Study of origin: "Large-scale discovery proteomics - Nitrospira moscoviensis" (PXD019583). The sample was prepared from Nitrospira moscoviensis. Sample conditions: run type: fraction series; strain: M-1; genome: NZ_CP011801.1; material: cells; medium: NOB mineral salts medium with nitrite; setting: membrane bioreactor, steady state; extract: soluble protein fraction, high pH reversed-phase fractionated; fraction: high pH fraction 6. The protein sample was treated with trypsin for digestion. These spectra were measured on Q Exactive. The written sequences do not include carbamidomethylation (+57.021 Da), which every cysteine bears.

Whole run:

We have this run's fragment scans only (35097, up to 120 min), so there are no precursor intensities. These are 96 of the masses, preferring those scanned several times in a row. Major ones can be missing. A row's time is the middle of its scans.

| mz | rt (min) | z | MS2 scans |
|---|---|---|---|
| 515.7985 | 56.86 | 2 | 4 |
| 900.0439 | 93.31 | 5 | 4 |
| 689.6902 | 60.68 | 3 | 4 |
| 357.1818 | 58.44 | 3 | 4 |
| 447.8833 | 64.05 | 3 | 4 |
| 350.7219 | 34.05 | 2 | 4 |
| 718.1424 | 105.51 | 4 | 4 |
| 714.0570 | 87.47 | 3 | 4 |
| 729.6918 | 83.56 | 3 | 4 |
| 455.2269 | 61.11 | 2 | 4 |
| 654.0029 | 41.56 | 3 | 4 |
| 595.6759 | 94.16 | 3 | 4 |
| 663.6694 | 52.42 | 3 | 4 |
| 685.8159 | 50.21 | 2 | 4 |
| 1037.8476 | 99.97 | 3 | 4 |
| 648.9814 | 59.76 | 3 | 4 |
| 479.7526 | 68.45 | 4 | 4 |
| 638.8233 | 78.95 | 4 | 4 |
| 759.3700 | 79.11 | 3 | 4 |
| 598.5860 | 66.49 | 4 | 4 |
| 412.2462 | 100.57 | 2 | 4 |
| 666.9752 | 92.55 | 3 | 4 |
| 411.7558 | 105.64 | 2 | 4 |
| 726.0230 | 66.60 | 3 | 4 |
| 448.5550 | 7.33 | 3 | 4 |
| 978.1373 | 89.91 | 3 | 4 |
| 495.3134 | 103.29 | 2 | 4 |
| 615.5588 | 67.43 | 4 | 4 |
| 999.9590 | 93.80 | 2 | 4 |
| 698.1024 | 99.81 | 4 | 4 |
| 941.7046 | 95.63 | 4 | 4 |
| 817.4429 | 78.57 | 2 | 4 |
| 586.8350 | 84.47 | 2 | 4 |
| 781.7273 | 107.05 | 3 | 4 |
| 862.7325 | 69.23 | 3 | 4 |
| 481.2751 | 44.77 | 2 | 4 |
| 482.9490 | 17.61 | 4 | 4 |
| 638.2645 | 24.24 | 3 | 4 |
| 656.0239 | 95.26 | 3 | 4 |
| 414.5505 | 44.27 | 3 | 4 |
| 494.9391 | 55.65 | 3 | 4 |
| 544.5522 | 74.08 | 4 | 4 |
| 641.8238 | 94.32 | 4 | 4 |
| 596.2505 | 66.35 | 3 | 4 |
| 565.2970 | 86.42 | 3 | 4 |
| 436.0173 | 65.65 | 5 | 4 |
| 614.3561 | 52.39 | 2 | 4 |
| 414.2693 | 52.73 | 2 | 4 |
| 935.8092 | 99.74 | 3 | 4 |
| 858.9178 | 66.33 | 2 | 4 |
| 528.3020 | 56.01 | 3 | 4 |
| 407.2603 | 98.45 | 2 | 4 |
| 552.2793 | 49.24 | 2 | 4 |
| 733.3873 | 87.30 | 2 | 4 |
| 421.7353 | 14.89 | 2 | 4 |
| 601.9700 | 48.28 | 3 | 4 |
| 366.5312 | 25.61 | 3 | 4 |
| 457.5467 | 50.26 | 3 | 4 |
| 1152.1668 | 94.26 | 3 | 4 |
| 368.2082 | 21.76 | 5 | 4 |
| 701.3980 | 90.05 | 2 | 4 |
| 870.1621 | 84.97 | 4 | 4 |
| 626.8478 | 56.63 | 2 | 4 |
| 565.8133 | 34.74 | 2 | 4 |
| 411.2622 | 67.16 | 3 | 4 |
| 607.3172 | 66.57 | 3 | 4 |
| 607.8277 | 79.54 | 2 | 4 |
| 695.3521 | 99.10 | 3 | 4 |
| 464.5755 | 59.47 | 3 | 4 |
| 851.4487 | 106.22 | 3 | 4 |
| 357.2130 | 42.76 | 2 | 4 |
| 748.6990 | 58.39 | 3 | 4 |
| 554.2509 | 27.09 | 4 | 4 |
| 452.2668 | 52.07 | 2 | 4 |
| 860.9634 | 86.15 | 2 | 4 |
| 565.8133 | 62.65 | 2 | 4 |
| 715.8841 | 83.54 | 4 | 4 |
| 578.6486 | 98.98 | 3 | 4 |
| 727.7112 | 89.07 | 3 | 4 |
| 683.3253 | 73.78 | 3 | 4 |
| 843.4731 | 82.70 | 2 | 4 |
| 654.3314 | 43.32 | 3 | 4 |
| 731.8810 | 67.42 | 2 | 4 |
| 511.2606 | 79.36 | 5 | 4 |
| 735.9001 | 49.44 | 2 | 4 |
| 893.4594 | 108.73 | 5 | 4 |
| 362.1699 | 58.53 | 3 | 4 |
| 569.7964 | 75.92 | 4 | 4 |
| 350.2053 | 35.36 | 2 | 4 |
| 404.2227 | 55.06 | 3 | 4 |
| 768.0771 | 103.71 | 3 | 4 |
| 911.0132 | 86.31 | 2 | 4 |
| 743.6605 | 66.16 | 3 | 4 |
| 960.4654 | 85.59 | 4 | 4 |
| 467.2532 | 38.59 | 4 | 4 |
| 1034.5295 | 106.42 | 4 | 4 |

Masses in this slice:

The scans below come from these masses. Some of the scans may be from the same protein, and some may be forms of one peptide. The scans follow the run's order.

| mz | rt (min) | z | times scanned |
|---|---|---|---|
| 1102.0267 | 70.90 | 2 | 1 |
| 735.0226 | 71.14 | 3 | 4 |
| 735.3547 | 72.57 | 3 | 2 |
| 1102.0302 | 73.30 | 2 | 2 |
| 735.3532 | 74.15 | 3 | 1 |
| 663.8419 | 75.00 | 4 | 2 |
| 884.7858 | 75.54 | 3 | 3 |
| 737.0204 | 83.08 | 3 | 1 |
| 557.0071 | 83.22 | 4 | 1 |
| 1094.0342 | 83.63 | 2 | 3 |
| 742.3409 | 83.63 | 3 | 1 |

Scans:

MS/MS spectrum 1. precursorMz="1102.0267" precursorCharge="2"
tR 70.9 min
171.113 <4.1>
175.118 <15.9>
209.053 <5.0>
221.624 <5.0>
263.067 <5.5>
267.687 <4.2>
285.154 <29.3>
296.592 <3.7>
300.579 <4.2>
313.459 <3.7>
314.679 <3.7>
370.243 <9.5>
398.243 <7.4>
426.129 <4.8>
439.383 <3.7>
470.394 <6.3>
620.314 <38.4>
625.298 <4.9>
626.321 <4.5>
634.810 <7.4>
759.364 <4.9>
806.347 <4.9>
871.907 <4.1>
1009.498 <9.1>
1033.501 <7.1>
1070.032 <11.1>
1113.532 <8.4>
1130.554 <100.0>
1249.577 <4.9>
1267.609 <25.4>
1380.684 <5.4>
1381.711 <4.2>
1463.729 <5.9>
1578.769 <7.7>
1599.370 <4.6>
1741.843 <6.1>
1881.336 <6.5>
Peptide call: VANLYDM(ox)IHPNALDNMTVR (99%)
Ion assignments: 175.12 = y1, 620.31 = y5, 1033.50 = y9, 1130.55 = y10, 1267.61 = y11, 1380.68 = y12, 171.11 = b2, 285.15 = b3, 1113.53 = y10-NH3, 1463.73 = y13-CH4SO, 759.36 = b7-CH4SO, 1009.50 = b9-CH4SO, 1070.03 = precursor-CH4SO^2, 263.07 = int(DM(ox)), 426.13 = int(YDM(ox))

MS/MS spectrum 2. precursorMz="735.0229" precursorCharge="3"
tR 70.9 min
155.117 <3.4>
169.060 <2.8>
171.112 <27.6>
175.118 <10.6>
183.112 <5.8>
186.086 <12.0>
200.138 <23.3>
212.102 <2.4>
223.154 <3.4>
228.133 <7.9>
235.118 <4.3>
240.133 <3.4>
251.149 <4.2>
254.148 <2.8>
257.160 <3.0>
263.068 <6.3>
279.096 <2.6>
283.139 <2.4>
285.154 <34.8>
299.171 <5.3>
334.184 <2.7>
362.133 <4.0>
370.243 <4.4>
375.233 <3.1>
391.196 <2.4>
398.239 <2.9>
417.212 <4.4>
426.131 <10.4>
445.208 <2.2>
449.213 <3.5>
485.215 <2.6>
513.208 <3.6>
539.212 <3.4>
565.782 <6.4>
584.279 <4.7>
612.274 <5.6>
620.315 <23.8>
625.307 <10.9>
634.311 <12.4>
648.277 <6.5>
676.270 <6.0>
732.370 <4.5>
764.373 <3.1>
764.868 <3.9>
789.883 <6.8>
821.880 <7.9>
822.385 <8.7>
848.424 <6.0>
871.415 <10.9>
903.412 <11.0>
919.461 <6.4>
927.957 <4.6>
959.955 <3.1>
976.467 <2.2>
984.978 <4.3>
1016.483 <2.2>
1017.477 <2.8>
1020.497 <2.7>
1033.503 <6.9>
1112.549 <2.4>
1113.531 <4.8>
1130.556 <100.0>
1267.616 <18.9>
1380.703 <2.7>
The same neutral mass as scan 1, in a different charge state and at about the same time. Shared peaks include scan 1's b2, b3, y1, y5, y9, y10, y11 and y12.
Peptide call: VANLYDM(ox)IHPNALDNMTVR (99%)
Ion assignments: 175.12 = y1, 375.23 = y3, 620.32 = y5, 848.42 = y7, 919.46 = y8, 1033.50 = y9, 1130.56 = y10, 565.78 = y10^2, 1267.62 = y11, 634.31 = y11^2, 1380.70 = y12, 764.37 = y13^2, 821.88 = y14^2, 903.41 = y15^2, 959.96 = y16^2, 171.11 = b2, 285.15 = b3, 398.24 = b4, 1016.48 = y9-NH3, 1112.55 = y10-H2O, 1113.53 = y10-NH3, 625.31 = y11-H2O^2, 732.37 = y13-CH4SO^2, 789.88 = y14-CH4SO^2, 871.42 = y15-CH4SO^2, 927.96 = y16-CH4SO^2, 257.16 = a3, 370.24 = a4, 186.09 = int(AN), 200.14 = int(NL-CO), 212.10 = int(PN), 223.15 = int(IH-CO), 228.13 = int(NL), 235.12 = int(HP), 251.15 = int(IH), 263.07 = int(DM(ox)), 279.10 = int(YD), 283.14 = int(PNA), 299.17 = int(ANL), 391.20 = int(NLY), 426.13 = int(YDM(ox)), 513.21 = int(DM(ox)IH), 539.21 = int(LYDM(ox)), 764.87 = y13^2+i, 822.39 = y14^2+i

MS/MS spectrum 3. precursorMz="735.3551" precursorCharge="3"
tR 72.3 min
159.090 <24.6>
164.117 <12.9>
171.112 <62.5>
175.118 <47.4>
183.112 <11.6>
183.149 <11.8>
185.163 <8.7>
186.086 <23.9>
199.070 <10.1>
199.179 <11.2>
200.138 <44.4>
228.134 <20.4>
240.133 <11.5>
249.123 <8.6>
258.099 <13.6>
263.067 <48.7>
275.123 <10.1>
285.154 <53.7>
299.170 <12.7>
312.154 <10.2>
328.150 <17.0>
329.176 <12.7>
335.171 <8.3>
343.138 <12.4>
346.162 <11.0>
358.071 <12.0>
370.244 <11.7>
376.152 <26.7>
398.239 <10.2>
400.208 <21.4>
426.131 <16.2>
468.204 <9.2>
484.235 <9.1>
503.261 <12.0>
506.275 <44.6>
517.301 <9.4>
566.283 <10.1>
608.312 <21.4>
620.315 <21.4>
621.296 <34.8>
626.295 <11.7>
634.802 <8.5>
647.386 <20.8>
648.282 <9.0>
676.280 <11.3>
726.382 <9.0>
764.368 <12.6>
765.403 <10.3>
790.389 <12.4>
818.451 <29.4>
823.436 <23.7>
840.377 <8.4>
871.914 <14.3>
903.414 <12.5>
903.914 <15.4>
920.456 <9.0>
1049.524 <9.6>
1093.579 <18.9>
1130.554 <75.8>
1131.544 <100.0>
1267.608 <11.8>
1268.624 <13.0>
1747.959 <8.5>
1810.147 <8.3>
Against scan 2, this peptide measures about 1.00 Da heavier. The peaks in common include that scan's b2, b3, b4 and y1. Shifted by that mass, divided by the ion's charge: scan 2's y8 to 920.46, y10 to 1131.54, y10^2 to 566.28, y11 to 1268.62, y11^2 to 634.80.
Peptide call: VANLYDM(ox)IHPNALDN(deam)MTVR (80%); VANLYDM(ox)IHPNALDNMTVR selected as M+1 (5%)
Ion assignments (top candidate): 175.12 = y1, 506.28 = y4, 621.30 = y5, 920.46 = y8, 1131.54 = y10, 566.28 = y10^2, 1268.62 = y11, 634.80 = y11^2, 903.91 = y15^2, 171.11 = b2, 285.15 = b3, 398.24 = b4, 903.41 = y8-NH3, 626.30 = y11-NH3^2, 871.91 = y15-CH4SO^2, 370.24 = a4, 299.17 = int(ANL), 376.15 = int(DM(ox)I), 426.13 = int(YDM(ox))

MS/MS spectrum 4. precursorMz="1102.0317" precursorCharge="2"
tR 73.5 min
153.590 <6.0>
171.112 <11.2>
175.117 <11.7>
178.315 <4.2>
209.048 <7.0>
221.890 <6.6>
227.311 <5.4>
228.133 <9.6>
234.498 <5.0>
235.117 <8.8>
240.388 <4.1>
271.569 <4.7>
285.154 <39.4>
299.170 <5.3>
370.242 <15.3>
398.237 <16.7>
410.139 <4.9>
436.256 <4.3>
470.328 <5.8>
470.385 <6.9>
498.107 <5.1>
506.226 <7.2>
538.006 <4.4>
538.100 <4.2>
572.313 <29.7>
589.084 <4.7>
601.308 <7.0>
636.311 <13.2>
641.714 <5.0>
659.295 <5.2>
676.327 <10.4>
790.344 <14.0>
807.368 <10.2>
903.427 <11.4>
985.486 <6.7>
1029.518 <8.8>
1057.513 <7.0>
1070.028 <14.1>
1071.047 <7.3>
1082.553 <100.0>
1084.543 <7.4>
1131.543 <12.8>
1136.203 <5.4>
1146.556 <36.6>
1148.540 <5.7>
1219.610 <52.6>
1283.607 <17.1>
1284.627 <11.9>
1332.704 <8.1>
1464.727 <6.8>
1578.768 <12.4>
The same neutral mass as scan 2, in a different charge state, but 3 min later. A modification may sit on another residue here, which would move the fragments between the two sites. Shared peaks include that scan's b2, b3, b4, y1 and y15^2.
Peptide call: VANLYDMIHPNALDNM(ox)TVR (99%)
Ion assignments: 175.12 = y1, 636.31 = y5, 1146.56 = y10, 1283.61 = y11, 903.43 = y15^2, 171.11 = b2, 285.15 = b3, 398.24 = b4, 676.33 = b6, 807.37 = b7, 1057.51 = b9, 572.31 = y5-CH4SO, 1082.55 = y10-CH4SO, 1219.61 = y11-CH4SO, 1332.70 = y12-CH4SO, 1578.77 = y14-CH4SO, 659.30 = b6-NH3, 790.34 = b7-NH3, 370.24 = a4, 1029.52 = a9, 1070.03 = precursor-CH4SO^2, 299.17 = int(ANL), 410.14 = int(YDM), 506.23 = int(NLYD)

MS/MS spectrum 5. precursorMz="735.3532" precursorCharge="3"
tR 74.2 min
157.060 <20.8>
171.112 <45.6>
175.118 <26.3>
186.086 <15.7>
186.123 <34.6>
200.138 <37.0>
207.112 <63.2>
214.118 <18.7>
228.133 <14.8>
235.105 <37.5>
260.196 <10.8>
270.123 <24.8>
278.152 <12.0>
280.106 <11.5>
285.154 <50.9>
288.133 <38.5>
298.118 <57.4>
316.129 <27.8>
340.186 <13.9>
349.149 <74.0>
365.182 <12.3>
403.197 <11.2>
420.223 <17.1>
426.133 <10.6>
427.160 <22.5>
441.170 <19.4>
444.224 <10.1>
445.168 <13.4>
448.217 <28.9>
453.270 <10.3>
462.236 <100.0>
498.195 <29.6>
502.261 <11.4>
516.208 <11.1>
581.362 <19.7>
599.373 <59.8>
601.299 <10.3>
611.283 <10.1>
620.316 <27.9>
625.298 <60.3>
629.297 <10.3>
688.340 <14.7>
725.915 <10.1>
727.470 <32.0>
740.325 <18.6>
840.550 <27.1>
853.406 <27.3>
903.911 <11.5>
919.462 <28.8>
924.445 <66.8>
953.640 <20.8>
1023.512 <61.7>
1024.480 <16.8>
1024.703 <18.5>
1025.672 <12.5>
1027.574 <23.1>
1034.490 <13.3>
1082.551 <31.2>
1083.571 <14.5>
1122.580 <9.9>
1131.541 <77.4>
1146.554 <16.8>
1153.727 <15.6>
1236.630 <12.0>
Compared with scan 4, the neutral mass is about 0.99 Da heavier. Recurring here: that scan's b2, b3 and y1. Moved by the same mass, divided by the ion's charge: that scan's y15^2 to 903.91.
Peptide call: VANLYDM(ox)IHPN(deam)ALDNMTVR (90%)
Ion assignments: 175.12 = y1, 620.32 = y5, 919.46 = y8, 1034.49 = y9, 1131.54 = y10, 903.91 = y15^2, 171.11 = b2, 285.15 = b3

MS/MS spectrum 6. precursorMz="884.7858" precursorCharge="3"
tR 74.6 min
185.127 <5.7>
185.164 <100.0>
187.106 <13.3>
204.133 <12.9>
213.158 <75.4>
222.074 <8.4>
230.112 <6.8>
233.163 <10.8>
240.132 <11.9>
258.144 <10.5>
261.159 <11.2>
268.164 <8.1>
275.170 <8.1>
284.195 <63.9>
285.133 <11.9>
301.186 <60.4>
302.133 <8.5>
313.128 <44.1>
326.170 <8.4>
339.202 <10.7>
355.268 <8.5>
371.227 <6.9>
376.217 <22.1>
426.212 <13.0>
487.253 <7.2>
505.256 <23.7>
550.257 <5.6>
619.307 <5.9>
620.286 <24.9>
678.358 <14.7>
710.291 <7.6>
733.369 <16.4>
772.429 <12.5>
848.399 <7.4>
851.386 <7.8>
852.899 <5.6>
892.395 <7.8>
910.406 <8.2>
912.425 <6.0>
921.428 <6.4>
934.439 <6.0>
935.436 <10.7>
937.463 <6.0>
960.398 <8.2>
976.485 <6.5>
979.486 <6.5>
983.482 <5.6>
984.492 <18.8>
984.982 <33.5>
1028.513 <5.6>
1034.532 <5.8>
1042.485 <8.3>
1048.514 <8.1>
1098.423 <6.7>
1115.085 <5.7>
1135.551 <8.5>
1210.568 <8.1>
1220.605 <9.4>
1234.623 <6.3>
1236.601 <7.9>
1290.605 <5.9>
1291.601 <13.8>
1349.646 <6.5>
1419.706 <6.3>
Peptide call: VIAVSVDPLDSHKGWISDIN(deam)ETQK (99%)
Ion assignments: 275.17 = y2, 376.22 = y3, 505.26 = y4, 620.29 = y5, 733.37 = y6, 848.40 = y7, 935.44 = y8, 1048.51 = y9, 1291.60 = y11, 1419.71 = y12, 984.98 = y17^2, 1042.49 = y18^2, 1135.55 = y20^2, 1220.61 = y22^2, 213.16 = b2, 284.20 = b3, 258.14 = y2-NH3, 487.25 = y4-H2O, 302.13 = y5-NH3^2, 185.16 = a2, 185.13 = int(IA), 187.11 = int(VS), 230.11 = int(TQ), 326.17 = int(DPL), 371.23 = int(IAVS), 550.26 = int(PLDSH), 678.36 = int(PLDSHK)

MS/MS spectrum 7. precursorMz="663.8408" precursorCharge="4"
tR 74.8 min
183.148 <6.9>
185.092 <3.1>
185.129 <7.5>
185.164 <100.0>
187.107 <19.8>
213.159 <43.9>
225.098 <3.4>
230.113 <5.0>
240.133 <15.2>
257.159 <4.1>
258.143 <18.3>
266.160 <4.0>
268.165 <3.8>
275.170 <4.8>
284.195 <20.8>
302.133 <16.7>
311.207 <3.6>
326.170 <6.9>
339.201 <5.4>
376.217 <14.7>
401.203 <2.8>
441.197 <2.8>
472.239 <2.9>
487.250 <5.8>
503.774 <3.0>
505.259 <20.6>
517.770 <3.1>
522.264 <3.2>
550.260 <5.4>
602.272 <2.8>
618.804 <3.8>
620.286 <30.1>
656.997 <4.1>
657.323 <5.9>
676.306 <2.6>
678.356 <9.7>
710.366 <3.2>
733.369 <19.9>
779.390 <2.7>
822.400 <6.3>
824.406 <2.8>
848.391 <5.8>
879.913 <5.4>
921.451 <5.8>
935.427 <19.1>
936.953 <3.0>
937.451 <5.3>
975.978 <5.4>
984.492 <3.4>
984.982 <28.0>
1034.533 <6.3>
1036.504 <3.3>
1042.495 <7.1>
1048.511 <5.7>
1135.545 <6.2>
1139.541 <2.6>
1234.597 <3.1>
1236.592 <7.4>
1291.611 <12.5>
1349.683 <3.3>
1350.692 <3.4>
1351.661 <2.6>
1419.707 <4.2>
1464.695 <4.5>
The same neutral mass as scan 6, in a different charge state and at about the same time. The peaks in common include scan 6's y7, y8, y9, y11, y12, y17^2, y18^2 and y20^2.
Peptide call: VIAVSVDPLDSHKGWISDIN(deam)ETQK (99%)
Ion assignments: 275.17 = y2, 376.22 = y3, 505.26 = y4, 620.29 = y5, 733.37 = y6, 848.39 = y7, 935.43 = y8, 1048.51 = y9, 1234.60 = y10, 1291.61 = y11, 1419.71 = y12, 822.40 = y14^2, 879.91 = y15^2, 984.98 = y17^2, 1042.50 = y18^2, 1135.55 = y20^2, 213.16 = b2, 284.20 = b3, 678.36 = b19^3, 257.16 = y2-H2O, 258.14 = y2-NH3, 487.25 = y4-H2O, 602.27 = y5-H2O, 302.13 = y5-NH3^2, 975.98 = y17-H2O^2, 185.16 = a2, 185.13 = int(IA), 187.11 = int(VS), 225.10 = int(SH), 230.11 = int(TQ), 266.16 = int(HK), 326.17 = int(DPL), 401.20 = int(VSVD), 441.20 = int(DPLD), 550.26 = int(PLDSH)

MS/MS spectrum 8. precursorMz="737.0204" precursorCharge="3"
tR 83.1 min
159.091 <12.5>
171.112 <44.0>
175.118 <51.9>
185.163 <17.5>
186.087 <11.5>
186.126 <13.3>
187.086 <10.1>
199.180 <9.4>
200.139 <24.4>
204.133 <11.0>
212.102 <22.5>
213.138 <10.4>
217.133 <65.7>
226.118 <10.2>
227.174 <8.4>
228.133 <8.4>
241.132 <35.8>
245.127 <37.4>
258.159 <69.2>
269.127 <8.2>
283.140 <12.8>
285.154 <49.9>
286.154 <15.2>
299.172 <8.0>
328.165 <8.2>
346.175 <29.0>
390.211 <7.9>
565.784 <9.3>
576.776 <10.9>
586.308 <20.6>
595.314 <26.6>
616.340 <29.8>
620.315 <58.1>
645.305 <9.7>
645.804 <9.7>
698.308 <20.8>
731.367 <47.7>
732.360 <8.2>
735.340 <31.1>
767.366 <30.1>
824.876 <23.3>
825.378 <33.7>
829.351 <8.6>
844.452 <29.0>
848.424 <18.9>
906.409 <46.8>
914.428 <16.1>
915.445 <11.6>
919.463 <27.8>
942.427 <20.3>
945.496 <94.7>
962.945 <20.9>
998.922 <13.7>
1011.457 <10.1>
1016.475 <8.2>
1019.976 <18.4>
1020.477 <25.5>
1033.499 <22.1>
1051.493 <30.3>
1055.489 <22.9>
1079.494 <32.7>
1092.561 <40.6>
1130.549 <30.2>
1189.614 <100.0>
Compared with scan 4, the neutral mass is about 5.99 Da heavier. Recurring here: scan 4's b2, b3 and y1. Moved by the same mass, divided by the ion's charge: scan 4's y15^2 to 906.41.
Peptide call: VANLYDMIHPNALDNMTVR with a sodium ion in place of a proton (+21.982 Da); the site is not settled (90%)
Ion assignments: 175.12 = y1, 620.32 = y5, 735.34 = y6, 848.42 = y7, 919.46 = y8, 1033.50 = y9, 1130.55 = y10, 565.78 = y10^2, 824.88 = y14^2, 906.41 = y15^2, 962.95 = y16^2, 1019.98 = y17^2, 1055.49 = y18^2, 171.11 = b2, 285.15 = b3, 698.31 = b6, 829.35 = b7, 942.43 = b8, 1079.49 = b9, 245.13 = y4-NH3^2, 1016.48 = y9-NH3, 1011.46 = y17-NH3^2, 1051.49 = a9, 283.14 = int(PNA), 299.17 = int(ANL), 825.38 = y14^2+i, 1020.48 = y17^2+i

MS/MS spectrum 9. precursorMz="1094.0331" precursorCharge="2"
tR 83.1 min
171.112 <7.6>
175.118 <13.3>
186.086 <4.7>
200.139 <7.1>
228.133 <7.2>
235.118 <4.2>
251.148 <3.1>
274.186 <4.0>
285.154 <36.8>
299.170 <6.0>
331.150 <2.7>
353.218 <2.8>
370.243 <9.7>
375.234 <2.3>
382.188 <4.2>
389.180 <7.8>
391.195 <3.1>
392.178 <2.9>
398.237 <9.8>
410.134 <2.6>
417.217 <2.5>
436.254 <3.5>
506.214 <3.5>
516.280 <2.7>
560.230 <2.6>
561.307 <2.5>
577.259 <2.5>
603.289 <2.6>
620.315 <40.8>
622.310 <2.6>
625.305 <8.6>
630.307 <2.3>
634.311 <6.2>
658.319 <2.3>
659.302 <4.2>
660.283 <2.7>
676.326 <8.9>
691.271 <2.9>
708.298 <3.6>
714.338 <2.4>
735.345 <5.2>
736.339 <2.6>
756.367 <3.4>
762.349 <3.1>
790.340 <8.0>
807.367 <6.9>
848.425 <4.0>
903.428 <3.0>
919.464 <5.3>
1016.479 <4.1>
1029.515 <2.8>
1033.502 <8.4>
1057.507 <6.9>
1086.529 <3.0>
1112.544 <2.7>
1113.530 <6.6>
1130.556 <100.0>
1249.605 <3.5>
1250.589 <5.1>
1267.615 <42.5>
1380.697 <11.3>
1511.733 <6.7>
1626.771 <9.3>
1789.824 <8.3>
Relative to scan 1, the neutral mass is about 15.99 Da lighter. Shared peaks include that scan's b2, b3, y1, y5, y9, y10, y11 and y12.
Peptide call: VANLYDMIHPNALDNMTVR (99%)
Ion assignments: 175.12 = y1, 274.19 = y2, 375.23 = y3, 620.32 = y5, 735.35 = y6, 848.43 = y7, 919.46 = y8, 1033.50 = y9, 1130.56 = y10, 1267.62 = y11, 634.31 = y11^2, 1380.70 = y12, 1511.73 = y13, 756.37 = y13^2, 1626.77 = y14, 1789.82 = y15, 171.11 = b2, 285.15 = b3, 398.24 = b4, 676.33 = b6, 807.37 = b7, 1057.51 = b9, 603.29 = y5-NH3, 1016.48 = y9-NH3, 1112.54 = y10-H2O, 1113.53 = y10-NH3, 1249.61 = y11-H2O, 625.31 = y11-H2O^2, 658.32 = b6-H2O, 659.30 = b6-NH3, 790.34 = b7-NH3, 903.43 = b8-NH3, 1250.59 = b11-H2O, 370.24 = a4, 1029.52 = a9, 186.09 = int(AN), 200.14 = int(NL-CO), 228.13 = int(NL), 235.12 = int(HP), 251.15 = int(IH), 299.17 = int(ANL), 382.19 = int(MIH), 391.20 = int(NLY), 392.18 = int(LYD), 410.13 = int(YDM)

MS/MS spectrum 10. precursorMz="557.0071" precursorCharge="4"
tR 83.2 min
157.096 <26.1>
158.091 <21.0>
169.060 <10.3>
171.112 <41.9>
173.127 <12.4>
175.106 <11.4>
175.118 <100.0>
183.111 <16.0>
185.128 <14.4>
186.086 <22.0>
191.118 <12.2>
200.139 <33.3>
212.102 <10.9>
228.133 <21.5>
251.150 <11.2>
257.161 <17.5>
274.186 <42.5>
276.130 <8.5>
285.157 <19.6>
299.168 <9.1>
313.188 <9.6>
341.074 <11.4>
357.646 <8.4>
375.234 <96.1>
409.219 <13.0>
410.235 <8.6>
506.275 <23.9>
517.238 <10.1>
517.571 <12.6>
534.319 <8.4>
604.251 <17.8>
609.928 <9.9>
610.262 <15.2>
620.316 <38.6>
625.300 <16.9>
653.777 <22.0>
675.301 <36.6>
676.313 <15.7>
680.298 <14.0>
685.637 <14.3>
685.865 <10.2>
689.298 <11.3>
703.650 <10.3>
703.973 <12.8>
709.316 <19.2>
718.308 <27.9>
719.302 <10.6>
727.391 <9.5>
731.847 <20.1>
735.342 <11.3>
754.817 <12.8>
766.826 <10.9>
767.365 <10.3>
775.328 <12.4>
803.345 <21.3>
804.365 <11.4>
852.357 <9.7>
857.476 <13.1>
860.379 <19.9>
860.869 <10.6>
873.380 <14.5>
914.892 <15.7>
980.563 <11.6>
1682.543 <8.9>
Compared with scan 9, this peptide measures about 37.95 Da heavier. The peaks in common include that scan's b2, b3, y1, y2, y3, y5 and y6.
Peptide call: VANLYDMIHPNALDNMTVR and a calcium ion in place of two protons (+37.947 Da), position not fixed by the fragments (90%)
Ion assignments: 175.12 = y1, 274.19 = y2, 375.23 = y3, 506.28 = y4, 620.32 = y5, 735.34 = y6, 609.93 = y15^3, 685.64 = y17^3, 709.32 = y18^3, 171.11 = b2, 285.16 = b3, 653.78 = b11^2, 689.30 = b12^2, 803.35 = b14^2, 860.38 = b15^2, 158.09 = y1-NH3, 718.31 = y6-NH3, 625.30 = y11-H2O^2, 680.30 = b12-H2O^2, 257.16 = a3, 185.13 = int(AL), 186.09 = int(AN), 200.14 = int(NL-CO), 212.10 = int(PN), 228.13 = int(NL), 251.15 = int(IH), 299.17 = int(ANL), 610.26 = y15^3+i

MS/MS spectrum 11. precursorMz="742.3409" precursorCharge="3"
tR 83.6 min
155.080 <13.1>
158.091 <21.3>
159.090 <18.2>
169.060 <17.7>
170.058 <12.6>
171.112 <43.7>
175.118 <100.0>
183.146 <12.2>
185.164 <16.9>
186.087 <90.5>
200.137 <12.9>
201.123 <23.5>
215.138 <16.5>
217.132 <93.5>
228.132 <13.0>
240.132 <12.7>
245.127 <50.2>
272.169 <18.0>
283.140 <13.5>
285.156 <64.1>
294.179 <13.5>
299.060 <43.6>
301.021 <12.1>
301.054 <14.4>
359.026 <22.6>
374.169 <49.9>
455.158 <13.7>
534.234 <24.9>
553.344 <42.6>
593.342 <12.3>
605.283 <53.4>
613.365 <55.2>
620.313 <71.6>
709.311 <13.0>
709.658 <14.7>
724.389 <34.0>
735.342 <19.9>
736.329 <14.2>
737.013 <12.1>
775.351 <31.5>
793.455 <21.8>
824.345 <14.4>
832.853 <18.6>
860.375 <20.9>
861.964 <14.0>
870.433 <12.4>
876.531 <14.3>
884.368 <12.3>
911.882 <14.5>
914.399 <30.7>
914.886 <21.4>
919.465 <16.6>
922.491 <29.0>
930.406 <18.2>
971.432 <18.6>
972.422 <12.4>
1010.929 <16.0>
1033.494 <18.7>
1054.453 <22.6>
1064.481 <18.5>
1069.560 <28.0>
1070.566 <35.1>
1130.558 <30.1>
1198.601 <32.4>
Same neutral mass as scan 10, at another charge and at about the same time. Shared peaks include scan 10's b2, b3, b15^2, y1, y5 and y6.
Peptide call: VANLYDMIHPNALDNMTVR + a calcium ion in place of two protons (+37.947 Da) (site open) (90%)
Ion assignments: 175.12 = y1, 620.31 = y5, 735.34 = y6, 919.47 = y8, 1033.49 = y9, 1130.56 = y10, 832.85 = y14^2, 914.40 = y15^2, 171.11 = b2, 285.16 = b3, 860.38 = b15^2, 158.09 = y1-NH3, 245.13 = y4-NH3^2, 824.35 = y14-NH3^2, 1054.45 = y18-H2O^2, 736.33 = precursor-H2O^3, 283.14 = int(PNA)

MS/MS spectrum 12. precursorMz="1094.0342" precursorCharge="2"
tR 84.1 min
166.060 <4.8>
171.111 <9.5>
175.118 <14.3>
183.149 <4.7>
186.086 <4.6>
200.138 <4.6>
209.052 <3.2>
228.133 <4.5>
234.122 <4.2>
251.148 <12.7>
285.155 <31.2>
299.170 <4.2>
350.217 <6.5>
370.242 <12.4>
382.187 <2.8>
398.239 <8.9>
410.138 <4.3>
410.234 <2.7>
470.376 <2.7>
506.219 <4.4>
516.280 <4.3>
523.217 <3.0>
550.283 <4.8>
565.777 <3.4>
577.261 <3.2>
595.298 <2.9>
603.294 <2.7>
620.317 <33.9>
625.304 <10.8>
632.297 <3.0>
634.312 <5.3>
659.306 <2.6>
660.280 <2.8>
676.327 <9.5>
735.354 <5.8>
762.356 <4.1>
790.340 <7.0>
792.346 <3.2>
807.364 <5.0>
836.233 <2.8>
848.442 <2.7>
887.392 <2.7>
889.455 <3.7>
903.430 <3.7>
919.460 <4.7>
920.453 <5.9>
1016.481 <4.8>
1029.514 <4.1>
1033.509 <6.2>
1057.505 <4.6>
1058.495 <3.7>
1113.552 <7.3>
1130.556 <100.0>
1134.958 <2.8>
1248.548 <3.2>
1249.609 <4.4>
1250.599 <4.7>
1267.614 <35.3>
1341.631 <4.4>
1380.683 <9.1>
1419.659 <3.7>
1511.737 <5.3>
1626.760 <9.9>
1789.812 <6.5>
The same precursor as scan 9. Recurring here: scan 9's y9, y10, y11, y11^2, y12, y13, y14 and y15.
Peptide call: VANLYDMIHPNALDNMTVR (99%)
Ion assignments: 175.12 = y1, 620.32 = y5, 919.46 = y8, 1033.51 = y9, 1130.56 = y10, 565.78 = y10^2, 1267.61 = y11, 634.31 = y11^2, 1380.68 = y12, 1511.74 = y13, 1626.76 = y14, 1789.81 = y15, 171.11 = b2, 285.16 = b3, 398.24 = b4, 676.33 = b6, 807.36 = b7, 920.45 = b8, 1057.51 = b9, 603.29 = y5-NH3, 1016.48 = y9-NH3, 1249.61 = y11-H2O, 625.30 = y11-H2O^2, 659.31 = b6-NH3, 790.34 = b7-NH3, 903.43 = b8-NH3, 1250.60 = b11-H2O, 370.24 = a4, 1029.51 = a9, 186.09 = int(AN), 200.14 = int(NL-CO), 228.13 = int(NL), 251.15 = int(IH), 299.17 = int(ANL), 382.19 = int(MIH), 410.14 = int(YDM), 506.22 = int(NLYD), 523.22 = int(LYDM)

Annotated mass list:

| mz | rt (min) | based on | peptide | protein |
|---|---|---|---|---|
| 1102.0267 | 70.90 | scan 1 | VANLYDM(ox)IHPNALDNMTVR | bcp3 |
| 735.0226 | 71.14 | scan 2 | VANLYDM(ox)IHPNALDNMTVR | bcp3 |
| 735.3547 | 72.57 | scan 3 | VANLYDM(ox)IHPNALDN(deam)MTVR (uncertain) | bcp3 |
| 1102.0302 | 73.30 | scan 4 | VANLYDMIHPNALDNM(ox)TVR | bcp3 |
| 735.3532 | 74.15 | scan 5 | VANLYDM(ox)IHPN(deam)ALDNMTVR | bcp3 |
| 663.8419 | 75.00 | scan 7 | VIAVSVDPLDSHKGWISDIN(deam)ETQK | bcp3 |
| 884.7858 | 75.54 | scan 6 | VIAVSVDPLDSHKGWISDIN(deam)ETQK | bcp3 |
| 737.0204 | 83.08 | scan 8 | VANLYDMIHPNALDNMTVR with a sodium ion in place of a proton (+21.982 Da) (unlocalised) | bcp3 |
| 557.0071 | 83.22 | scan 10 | VANLYDMIHPNALDNMTVR with a calcium ion in place of two protons (+37.947 Da); the site is not settled | bcp3 |
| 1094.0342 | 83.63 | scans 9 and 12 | VANLYDMIHPNALDNMTVR | bcp3 |
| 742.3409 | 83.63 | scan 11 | VANLYDMIHPNALDNMTVR, carrying a calcium ion in place of two protons (+37.947 Da) at an undetermined site | bcp3 |

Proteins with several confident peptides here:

- Scans 1, 2, 3, 4, 5, 6, 7, 8, 9, 10, 11 and 12: 2 peptides of Peroxiredoxin (bcp3, A0A0K2GCR5). These scans cover residues 66-89 and 104-122 of its 211 residues.